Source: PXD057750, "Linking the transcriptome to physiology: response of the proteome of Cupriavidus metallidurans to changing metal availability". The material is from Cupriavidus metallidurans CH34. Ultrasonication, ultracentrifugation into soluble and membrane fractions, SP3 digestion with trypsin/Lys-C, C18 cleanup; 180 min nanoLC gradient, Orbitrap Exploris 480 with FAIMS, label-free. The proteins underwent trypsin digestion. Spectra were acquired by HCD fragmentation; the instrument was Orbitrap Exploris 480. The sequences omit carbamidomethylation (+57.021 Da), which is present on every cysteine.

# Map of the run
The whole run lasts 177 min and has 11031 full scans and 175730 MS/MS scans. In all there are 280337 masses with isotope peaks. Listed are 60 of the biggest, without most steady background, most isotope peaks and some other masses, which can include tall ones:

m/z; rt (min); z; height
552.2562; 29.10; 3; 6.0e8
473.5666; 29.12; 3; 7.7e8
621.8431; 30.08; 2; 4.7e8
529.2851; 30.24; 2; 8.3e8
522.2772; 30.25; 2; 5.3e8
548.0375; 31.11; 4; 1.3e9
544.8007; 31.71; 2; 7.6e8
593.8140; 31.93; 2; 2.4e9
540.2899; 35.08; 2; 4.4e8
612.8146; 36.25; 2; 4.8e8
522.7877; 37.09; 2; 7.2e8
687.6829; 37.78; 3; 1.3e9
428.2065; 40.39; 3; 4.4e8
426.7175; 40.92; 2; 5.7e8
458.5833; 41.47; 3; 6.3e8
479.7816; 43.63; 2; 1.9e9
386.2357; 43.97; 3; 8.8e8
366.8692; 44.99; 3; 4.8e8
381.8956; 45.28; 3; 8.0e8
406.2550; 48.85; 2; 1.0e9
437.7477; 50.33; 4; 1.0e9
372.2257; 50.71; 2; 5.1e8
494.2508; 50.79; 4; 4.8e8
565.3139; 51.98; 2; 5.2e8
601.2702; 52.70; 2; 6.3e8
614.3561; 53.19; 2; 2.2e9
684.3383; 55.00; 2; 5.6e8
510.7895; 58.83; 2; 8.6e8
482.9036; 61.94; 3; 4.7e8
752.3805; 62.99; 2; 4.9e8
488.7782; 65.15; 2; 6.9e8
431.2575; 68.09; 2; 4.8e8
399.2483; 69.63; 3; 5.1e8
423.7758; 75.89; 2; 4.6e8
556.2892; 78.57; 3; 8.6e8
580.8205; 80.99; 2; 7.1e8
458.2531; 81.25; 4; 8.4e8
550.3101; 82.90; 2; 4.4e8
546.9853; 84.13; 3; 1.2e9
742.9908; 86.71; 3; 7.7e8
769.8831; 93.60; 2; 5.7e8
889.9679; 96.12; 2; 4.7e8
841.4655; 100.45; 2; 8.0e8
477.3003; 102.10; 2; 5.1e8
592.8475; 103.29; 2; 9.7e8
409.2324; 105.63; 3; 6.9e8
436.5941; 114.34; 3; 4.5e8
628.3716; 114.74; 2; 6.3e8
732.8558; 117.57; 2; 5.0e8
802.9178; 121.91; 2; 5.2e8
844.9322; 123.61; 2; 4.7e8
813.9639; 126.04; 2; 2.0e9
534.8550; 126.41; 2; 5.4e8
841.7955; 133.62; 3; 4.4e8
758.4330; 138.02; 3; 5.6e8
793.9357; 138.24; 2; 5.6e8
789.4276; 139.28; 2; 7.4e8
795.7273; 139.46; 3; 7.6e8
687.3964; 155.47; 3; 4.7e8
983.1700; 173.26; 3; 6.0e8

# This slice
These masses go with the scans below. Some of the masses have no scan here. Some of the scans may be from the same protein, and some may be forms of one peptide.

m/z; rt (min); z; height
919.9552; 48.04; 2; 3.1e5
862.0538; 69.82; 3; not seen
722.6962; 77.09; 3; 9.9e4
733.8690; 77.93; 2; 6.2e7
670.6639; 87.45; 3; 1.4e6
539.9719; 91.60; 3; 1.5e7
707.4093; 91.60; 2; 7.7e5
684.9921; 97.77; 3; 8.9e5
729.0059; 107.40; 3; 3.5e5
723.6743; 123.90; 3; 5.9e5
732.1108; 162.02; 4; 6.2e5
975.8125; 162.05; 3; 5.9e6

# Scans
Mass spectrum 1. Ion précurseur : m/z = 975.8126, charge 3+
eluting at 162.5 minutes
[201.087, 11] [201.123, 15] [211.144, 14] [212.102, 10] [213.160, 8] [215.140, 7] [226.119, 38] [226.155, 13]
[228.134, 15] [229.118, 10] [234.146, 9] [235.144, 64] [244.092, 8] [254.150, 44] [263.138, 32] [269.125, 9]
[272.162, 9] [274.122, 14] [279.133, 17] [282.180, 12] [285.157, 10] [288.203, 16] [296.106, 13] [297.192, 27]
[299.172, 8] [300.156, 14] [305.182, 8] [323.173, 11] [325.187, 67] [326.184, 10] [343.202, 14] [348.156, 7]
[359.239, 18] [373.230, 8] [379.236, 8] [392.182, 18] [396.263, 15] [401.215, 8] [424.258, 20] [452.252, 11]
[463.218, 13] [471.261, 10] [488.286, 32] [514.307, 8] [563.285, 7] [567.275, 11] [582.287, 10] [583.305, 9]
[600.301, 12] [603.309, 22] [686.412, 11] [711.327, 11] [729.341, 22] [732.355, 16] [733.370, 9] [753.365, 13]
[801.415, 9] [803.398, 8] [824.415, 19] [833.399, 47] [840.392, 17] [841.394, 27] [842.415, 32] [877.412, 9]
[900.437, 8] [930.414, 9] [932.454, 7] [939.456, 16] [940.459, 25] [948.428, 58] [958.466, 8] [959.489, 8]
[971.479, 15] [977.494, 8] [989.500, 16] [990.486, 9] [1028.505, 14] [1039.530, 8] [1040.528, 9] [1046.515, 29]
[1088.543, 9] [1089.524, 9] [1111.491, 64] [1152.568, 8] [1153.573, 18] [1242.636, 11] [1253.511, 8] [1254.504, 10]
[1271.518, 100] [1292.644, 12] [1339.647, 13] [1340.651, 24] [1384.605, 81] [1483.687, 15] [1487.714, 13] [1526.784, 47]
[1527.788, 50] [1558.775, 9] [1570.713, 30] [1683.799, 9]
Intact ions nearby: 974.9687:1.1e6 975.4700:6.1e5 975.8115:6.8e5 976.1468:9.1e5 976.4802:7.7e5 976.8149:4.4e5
Best candidate: ATVAQEEIFGPVLSVICYDTEDEAIR
Confidence in the match: almost certain
Alternative assignments: n/a
Ions assigned: 201.09 [int EA], 201.12 [int TV], 213.16 [int VL], 254.15 [b3-H2O], 272.16 [b3], 274.12 [int IC], 288.20 [y2], 299.17 [int VAQ], 325.19 [b4-H2O], 343.20 [b4], 359.24 [y3], 401.22 [int FGPV], 471.26 [b5], 488.29 [y4], 582.29 [b6-H2O], 600.30 [b6], 603.31 [y5], 711.33 [b7-H2O], 729.34 [b7], 732.36 [y6], 824.42 [b8-H2O], 833.40 [y7], 842.42 [b8], 930.41 [y8-H2O], 940.46 [y16^2], 948.43 [y8], 971.48 [b9-H2O], 989.50 [b9], 1028.51 [b10-H2O], 1046.52 [b10], 1111.49 [y9], 1242.64 [b12], 1253.51 [y10-H2O], 1254.50 [y10-NH3], 1271.52 [y10], 1384.61 [y11], 1483.69 [y12], 1570.71 [y13], 1683.80 [y14]
Likely interfering peptide: YVEAFWNVVSWDFASK (2+), giving 234.15 [y2], 263.14 [b2], 305.18 [y3], 392.18 [b3], 452.25 [y4], 463.22 [b4], 567.28 [y5], 840.39 [y7], 939.46 [y8], 1152.57 [y10]

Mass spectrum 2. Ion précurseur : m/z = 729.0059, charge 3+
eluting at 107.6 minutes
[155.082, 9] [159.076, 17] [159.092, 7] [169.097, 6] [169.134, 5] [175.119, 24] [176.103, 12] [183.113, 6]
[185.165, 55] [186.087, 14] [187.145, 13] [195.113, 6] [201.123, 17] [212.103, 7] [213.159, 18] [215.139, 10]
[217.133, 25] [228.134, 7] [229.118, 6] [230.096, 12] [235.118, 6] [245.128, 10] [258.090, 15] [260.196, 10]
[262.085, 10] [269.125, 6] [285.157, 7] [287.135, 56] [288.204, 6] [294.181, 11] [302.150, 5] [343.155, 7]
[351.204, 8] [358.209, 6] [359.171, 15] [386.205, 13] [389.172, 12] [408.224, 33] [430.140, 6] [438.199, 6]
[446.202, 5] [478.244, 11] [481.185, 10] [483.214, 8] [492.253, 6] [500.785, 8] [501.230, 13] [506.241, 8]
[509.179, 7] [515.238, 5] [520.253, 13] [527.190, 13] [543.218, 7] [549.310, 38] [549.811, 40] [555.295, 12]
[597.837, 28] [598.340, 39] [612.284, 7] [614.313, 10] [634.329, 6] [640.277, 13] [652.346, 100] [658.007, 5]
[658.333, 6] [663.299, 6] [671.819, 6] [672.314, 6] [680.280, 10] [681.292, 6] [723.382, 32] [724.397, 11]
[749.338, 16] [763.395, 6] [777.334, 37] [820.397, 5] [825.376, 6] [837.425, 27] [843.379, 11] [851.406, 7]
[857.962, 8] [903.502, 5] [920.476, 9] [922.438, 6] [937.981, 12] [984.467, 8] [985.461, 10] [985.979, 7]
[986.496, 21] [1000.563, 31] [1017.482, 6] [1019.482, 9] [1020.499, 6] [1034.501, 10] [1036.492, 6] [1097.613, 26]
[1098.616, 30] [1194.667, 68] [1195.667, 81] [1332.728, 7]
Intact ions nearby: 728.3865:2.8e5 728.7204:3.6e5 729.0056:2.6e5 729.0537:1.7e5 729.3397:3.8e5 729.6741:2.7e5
Best candidate: TGQVDIN[Deamidated]GGPFNM[Oxidation]NAPFGGFK
Confidence in the match: highly likely
Alternative assignments: n/a
Ions assigned: 159.08 [b2], 176.10 [y3^2], 212.10 [int GGP], 269.13 [b3-H2O], 285.16 [int GQV], 287.14 [b3], 294.18 [y2], 302.15 [int GPF], 351.20 [y3], 358.21 [a4], 359.17 [int PFN], 386.21 [b4], 408.22 [y4], 483.21 [b5-H2O], 501.23 [b5], 506.24 [int PFGGF], 555.30 [y5], 614.31 [b6], 652.35 [y6], 663.30 [y12-NH3^2], 671.82 [y12^2], 723.38 [y7], 820.40 [y8-NH3], 825.38 [b9-H2O], 837.43 [y8], 843.38 [b9], 984.47 [y9], 1034.50 [y10-CH4SO]

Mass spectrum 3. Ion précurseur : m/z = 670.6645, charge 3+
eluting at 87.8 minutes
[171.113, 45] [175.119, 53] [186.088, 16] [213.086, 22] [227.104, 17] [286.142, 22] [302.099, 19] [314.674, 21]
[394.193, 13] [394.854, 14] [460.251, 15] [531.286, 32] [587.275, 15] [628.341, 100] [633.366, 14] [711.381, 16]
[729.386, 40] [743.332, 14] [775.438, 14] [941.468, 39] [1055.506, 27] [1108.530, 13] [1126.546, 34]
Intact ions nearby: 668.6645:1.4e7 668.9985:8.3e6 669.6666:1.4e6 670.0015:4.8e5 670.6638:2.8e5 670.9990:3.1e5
Best candidate: GLDEGAELVAGGPDTPAGLDR
Confidence in the match: almost certain
Alternative assignments: n/a
Ions assigned: 171.11 [b2], 175.12 [y1], 186.09 [int AGG], 213.09 [int PD], 286.14 [b3], 302.10 [int DEG], 314.67 [y6^2], 460.25 [y4], 531.29 [y5], 628.34 [y6], 711.38 [y7-H2O], 729.39 [y7], 941.47 [y9], 1055.51 [y11], 1108.53 [y12-H2O], 1126.55 [y12]

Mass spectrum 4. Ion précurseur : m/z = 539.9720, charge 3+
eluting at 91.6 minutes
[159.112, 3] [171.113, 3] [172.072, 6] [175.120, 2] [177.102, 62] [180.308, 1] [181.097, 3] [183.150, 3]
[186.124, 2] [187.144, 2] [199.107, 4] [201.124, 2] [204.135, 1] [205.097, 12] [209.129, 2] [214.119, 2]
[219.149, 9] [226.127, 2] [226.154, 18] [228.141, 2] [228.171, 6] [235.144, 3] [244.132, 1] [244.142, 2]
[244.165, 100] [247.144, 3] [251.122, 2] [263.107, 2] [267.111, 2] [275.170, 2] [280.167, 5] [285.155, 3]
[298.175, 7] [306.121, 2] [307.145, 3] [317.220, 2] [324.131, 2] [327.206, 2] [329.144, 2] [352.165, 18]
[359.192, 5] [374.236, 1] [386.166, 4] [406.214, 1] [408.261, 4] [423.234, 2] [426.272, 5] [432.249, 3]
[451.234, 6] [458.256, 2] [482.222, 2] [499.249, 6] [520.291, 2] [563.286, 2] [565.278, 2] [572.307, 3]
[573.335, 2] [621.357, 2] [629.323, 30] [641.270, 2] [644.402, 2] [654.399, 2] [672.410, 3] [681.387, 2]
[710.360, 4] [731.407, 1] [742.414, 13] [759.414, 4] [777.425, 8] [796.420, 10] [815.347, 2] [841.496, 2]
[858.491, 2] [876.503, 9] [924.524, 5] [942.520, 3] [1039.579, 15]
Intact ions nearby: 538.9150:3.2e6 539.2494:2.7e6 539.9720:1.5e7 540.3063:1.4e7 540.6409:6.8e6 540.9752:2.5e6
Best candidate: GFFVKPTVLGNVDPK
Confidence in the match: almost certain
Alternative assignments: n/a
Ions assigned: 171.11 [int LG], 172.07 [int GN], 177.10 [a2], 181.10 [int PT-H2O], 186.12 [int NV-CO], 199.11 [int PT], 201.12 [int TV], 205.10 [b2], 214.12 [int NV], 219.15 [int FV-CO], 226.15 [y2-H2O], 228.17 [int VK], 244.17 [y2], 247.14 [int FV], 280.17 [int PTV-H2O], 285.16 [int LGN], 298.18 [int PTV], 329.14 [int NVD], 352.17 [b3], 359.19 [y3], 386.17 [int GNVD], 426.27 [int VKPT], 451.23 [b4], 458.26 [y4], 520.29 [y10^2], 572.31 [y5], 621.36 [b12-H2O^2], 629.32 [y6], 742.41 [y7], 759.41 [b7-H2O], 777.43 [b7], 858.49 [b8-H2O], 876.50 [b8], 924.52 [y9-H2O], 942.52 [y9], 1039.58 [y10]

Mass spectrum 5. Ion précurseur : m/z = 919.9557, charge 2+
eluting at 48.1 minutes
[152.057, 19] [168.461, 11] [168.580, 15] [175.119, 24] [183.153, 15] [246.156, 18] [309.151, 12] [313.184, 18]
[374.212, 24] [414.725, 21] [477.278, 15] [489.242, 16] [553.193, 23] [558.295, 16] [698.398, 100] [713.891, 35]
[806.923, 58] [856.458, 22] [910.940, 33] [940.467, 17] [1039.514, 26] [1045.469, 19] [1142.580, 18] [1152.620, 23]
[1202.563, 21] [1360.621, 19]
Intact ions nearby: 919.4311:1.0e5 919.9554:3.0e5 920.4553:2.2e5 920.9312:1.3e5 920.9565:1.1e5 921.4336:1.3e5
Best candidate: unassigned

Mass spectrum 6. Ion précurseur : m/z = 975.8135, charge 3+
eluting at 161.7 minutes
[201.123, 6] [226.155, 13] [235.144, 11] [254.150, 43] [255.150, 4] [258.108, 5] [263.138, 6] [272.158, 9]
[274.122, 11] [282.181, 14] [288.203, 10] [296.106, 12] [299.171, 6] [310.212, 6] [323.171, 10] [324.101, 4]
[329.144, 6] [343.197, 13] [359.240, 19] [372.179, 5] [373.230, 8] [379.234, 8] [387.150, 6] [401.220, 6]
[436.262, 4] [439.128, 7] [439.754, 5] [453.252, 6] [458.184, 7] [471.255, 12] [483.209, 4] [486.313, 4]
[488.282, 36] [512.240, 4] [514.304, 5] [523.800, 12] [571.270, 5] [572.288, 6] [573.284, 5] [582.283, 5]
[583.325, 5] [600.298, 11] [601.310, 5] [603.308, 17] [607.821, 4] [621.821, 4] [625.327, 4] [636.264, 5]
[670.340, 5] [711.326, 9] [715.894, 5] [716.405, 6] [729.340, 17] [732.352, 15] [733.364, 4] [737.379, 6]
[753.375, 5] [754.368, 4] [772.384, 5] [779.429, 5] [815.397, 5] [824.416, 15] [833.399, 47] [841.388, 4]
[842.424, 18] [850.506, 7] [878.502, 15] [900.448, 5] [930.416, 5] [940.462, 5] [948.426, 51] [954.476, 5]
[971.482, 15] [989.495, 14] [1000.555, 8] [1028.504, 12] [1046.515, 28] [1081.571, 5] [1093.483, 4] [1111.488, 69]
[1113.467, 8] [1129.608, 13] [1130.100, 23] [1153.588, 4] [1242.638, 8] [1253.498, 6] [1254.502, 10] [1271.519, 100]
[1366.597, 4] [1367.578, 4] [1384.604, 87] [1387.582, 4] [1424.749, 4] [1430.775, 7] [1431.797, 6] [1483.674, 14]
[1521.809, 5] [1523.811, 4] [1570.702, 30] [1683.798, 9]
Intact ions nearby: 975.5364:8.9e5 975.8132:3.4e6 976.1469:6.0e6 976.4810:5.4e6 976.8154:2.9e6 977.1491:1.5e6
Same precursor as scan 1. The peaks in common include scan 1's y8, y9, y10, y11, y12, y13, y14 and y16^2.
Best candidate: ATVAQEEIFGPVLSVICYDTEDEAIR
Confidence in the match: almost certain
Alternative assignments: n/a
Ions assigned: 201.12 [int TV], 254.15 [b3-H2O], 258.11 [int QE], 272.16 [b3], 274.12 [int IC], 288.20 [y2], 296.11 [int CY-CO], 299.17 [int VAQ], 310.21 [int PVL], 324.10 [int CY], 329.14 [int AQE], 343.20 [b4], 359.24 [y3], 372.18 [int EEI], 387.15 [int QEE], 401.22 [int FGPV], 439.13 [int CYD], 471.26 [b5], 488.28 [y4], 582.28 [b6-H2O], 600.30 [b6], 603.31 [y5], 636.26 [y10^2], 711.33 [b7-H2O], 729.34 [b7], 732.35 [y6], 815.40 [y7-H2O], 824.42 [b8-H2O], 833.40 [y7], 842.42 [b8], 930.42 [y8-H2O], 940.46 [y16^2], 948.43 [y8], 971.48 [b9-H2O], 989.50 [b9], 1028.50 [b10-H2O], 1046.52 [b10], 1093.48 [y9-H2O], 1111.49 [y9], 1242.64 [b12], 1254.50 [y10-NH3], 1271.52 [y10], 1366.60 [y11-H2O], 1367.58 [y11-NH3], 1384.60 [y11], 1424.75 [b14-H2O], 1483.67 [y12], 1523.81 [b15-H2O], 1570.70 [y13], 1683.80 [y14]
Likely interfering peptide: AGIFRPHVPAIVGDPLPPQSVIDHAEAIGAELWLVGR (4+), giving 779.43 [b7], 878.50 [b8], 1000.56 [y9], 1521.81 [y14]

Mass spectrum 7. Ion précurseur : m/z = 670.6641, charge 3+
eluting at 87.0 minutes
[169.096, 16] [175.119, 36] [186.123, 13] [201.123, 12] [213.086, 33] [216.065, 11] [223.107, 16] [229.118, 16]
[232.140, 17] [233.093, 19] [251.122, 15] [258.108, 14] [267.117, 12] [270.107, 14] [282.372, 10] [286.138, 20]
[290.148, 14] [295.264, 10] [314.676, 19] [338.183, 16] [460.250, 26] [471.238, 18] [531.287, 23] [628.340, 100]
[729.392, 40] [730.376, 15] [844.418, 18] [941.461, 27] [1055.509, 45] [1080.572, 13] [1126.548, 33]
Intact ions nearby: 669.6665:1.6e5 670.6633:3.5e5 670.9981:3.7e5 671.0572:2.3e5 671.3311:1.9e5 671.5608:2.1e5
The same precursor as scan 3. Recurring here: that scan's y4, y5, y6, y6^2, y7, y9, y11 and y12.
Best candidate: GLDEGAELVAGGPDTPAGLDR
Confidence in the match: almost certain
Alternative assignments: n/a
Ions assigned: 169.10 [int PA], 175.12 [y1], 201.12 [int LD-CO], 213.09 [int PD], 229.12 [int LD], 258.11 [int EGA], 270.11 [int GPD], 286.14 [b3], 290.15 [y2], 314.68 [y6^2], 460.25 [y4], 471.24 [y9^2], 531.29 [y5], 628.34 [y6], 729.39 [y7], 844.42 [y8], 941.46 [y9], 1055.51 [y11], 1126.55 [y12]

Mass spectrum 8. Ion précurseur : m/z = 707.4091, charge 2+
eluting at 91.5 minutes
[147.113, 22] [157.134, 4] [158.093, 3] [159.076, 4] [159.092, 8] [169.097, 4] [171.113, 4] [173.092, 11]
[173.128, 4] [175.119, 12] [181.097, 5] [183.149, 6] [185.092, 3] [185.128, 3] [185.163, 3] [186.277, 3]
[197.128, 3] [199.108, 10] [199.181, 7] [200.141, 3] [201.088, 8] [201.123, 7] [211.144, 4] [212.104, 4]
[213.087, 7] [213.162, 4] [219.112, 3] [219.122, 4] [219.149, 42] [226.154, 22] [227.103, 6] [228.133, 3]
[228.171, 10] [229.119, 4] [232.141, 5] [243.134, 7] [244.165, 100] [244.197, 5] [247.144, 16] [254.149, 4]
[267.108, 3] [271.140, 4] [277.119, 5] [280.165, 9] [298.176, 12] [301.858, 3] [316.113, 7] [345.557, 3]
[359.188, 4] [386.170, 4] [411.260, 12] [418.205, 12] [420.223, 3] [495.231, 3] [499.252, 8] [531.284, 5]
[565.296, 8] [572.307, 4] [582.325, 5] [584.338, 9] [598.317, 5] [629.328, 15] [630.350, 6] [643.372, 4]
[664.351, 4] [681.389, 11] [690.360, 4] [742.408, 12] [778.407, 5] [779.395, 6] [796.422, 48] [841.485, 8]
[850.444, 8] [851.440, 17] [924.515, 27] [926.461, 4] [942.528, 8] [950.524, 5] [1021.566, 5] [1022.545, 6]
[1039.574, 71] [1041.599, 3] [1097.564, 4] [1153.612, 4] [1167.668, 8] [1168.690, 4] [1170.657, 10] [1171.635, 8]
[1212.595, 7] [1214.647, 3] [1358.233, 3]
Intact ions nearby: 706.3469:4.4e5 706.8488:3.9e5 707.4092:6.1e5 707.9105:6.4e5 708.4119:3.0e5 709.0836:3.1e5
Compared with scan 4, the neutral mass is about 204.09 Da lighter. The two peak together, so the shorter may have broken off the longer in the ion source. Shared peaks include that scan's y2, y3, y5, y6, y7, y9 and y10. Moved by the same mass: scan 4's b4 to 247.14 (b2 here).
Best candidate: FVKPTVLGNVDPK
Confidence in the match: almost certain
Alternative assignments: n/a
Ions assigned: 147.11 [y1], 171.11 [int LG], 173.13 [int TV-CO], 181.10 [int PT-H2O], 185.09 [int DP-CO], 199.11 [int PT], 201.12 [int TV], 213.09 [int DP], 219.15 [a2], 226.15 [y2-H2O], 228.17 [int VK], 244.17 [y2], 247.14 [b2], 271.14 [int GNV], 280.17 [int PTV-H2O], 298.18 [int PTV], 359.19 [y3], 411.26 [int PTVL], 572.31 [y5], 582.33 [int PTVLGN], 584.34 [y11^2], 629.33 [y6], 742.41 [y7], 841.49 [y8], 924.52 [y9-H2O], 942.53 [y9], 1021.57 [y10-H2O], 1022.55 [y10-NH3], 1039.57 [y10], 1153.61 [b11-NH3], 1167.67 [y11], 1170.66 [b11]

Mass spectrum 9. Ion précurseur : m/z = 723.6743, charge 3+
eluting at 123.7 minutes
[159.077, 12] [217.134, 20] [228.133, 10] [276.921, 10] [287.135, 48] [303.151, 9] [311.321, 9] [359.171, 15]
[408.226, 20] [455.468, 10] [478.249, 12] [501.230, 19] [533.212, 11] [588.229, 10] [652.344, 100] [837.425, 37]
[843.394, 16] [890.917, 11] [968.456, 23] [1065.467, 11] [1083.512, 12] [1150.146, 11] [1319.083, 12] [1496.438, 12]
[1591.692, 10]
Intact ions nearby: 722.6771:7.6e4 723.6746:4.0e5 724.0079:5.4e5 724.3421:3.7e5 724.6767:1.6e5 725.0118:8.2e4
Compared with scan 2, this peptide measures about 15.99 Da lighter. Recurring here: that scan's b2, b3, b5, b9, y4, y6 and y8. Moved by the same mass: scan 2's y9 to 968.46.
Best candidate: TGQVDIN[Deamidated]GGPFNMNAPFGGFK
Confidence in the match: highly likely
Alternative assignments: n/a
Ions assigned: 159.08 [b2], 228.13 [int QV], 287.14 [b3], 359.17 [int PFN], 408.23 [y4], 501.23 [b5], 652.34 [y6], 837.43 [y8], 843.39 [b9], 968.46 [y9], 1065.47 [y10-NH3]

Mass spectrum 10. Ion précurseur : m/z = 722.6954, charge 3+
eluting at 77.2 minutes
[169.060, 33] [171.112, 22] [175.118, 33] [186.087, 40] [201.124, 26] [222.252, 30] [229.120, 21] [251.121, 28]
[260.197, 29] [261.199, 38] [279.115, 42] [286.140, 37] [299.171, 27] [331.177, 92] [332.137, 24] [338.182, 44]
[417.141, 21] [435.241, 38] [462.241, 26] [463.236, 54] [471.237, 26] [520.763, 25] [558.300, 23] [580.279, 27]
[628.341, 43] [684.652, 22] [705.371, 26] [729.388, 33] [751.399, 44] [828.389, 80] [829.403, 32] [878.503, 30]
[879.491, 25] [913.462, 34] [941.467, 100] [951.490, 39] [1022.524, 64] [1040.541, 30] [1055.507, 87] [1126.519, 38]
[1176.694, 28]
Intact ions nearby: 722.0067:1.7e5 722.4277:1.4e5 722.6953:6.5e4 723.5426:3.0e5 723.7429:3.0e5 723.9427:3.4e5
Against scan 3, the neutral mass is about 156.09 Da heavier. Shared peaks include that scan's y1, y6, y7 and y11.
Best candidate: RGLDEGAELVAGGPDTPAGLDR
Confidence in the match: highly likely
Alternative assignments: n/a
Ions assigned: 175.12 [y1], 186.09 [int AGG], 286.14 [b5^2], 462.24 [b9-H2O^2], 471.24 [b9^2], 520.76 [b10^2], 628.34 [y6], 729.39 [y7], 828.39 [b8], 941.47 [b9], 1022.52 [b10-H2O], 1040.54 [b10], 1055.51 [y11]

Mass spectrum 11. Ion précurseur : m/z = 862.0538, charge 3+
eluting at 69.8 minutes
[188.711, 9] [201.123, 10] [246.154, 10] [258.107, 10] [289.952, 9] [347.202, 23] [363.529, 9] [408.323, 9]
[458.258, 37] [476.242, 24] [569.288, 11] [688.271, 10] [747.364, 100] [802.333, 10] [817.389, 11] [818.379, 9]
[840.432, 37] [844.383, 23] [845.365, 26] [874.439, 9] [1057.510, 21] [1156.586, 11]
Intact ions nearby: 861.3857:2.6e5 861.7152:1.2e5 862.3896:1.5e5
Best candidate: no confident match

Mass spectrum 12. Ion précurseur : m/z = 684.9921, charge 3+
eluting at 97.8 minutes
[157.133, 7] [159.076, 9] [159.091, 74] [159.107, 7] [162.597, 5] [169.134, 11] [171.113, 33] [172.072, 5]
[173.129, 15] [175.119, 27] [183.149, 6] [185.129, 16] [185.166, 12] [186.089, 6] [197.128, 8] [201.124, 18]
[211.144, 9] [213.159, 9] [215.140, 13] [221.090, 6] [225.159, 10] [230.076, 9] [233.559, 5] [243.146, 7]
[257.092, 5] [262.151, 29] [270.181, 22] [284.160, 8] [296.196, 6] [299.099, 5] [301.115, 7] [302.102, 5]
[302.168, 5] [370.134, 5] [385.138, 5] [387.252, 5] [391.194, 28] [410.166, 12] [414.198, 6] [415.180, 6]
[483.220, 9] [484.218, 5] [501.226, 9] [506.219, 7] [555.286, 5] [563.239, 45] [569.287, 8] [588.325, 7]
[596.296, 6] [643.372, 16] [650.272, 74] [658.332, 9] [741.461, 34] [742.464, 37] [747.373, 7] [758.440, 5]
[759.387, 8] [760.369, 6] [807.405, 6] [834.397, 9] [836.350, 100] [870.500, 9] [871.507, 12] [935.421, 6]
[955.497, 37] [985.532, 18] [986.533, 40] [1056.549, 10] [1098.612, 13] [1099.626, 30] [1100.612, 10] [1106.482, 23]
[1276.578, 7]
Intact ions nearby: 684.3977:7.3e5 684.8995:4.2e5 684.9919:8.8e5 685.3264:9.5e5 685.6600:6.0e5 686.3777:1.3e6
Best candidate: IANDSIYGLGGGVWSGDESR
Confidence in the match: almost certain
Alternative assignments: n/a
Ions assigned: 157.13 [a2], 159.09 [Imm-W], 172.07 [int GGG], 173.13 [int SI-CO], 175.12 [y1], 185.13 [b2], 186.09 [int AN], 201.12 [int SI], 221.09 [int YG], 230.08 [int ND], 262.15 [y2], 301.12 [int AND], 391.19 [y3], 410.17 [y7-NH3^2], 414.20 [b4], 483.22 [b5-H2O], 501.23 [b5], 506.22 [y4], 563.24 [y5], 596.30 [b6-H2O], 650.27 [y6], 834.40 [b8], 836.35 [y7], 935.42 [y8], 1106.48 [y11], 1276.58 [y13]
Likely interfering peptide: GIVLDEPSVVAIR (2+), giving 171.11 [b2], 270.18 [b3], 741.46 [y7], 870.50 [y8], 985.53 [y9], 1098.61 [y10]

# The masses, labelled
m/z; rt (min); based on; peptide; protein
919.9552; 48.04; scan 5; unknown; -
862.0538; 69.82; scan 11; unknown; -
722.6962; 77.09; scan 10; RGLDEGAELVAGGPDTPAGLDR; betB
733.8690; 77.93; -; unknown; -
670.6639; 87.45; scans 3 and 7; GLDEGAELVAGGPDTPAGLDR; betB
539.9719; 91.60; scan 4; GFFVKPTVLGNVDPK; betB
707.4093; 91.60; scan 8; FVKPTVLGNVDPK; betB
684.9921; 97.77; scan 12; IANDSIYGLGGGVWSGDESR; betB
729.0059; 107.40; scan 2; TGQVDIN[Deamidated]GGPFNM[Oxidation]NAPFGGFK; betB
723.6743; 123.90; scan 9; TGQVDIN[Deamidated]GGPFNMNAPFGGFK; betB
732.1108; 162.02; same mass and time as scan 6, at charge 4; ATVAQEEIFGPVLSVICYDTEDEAIR; betB
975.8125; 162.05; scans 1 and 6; ATVAQEEIFGPVLSVICYDTEDEAIR; betB

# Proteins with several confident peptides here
- Scans 1, 2, 3, 4, 6, 7, 8, 9, 10 and 12: 7 peptides of Betaine-aldehyde dehydrogenase (betB, Q1LN16). These scans cover residues 336-418 and 428-448 of its 476 residues.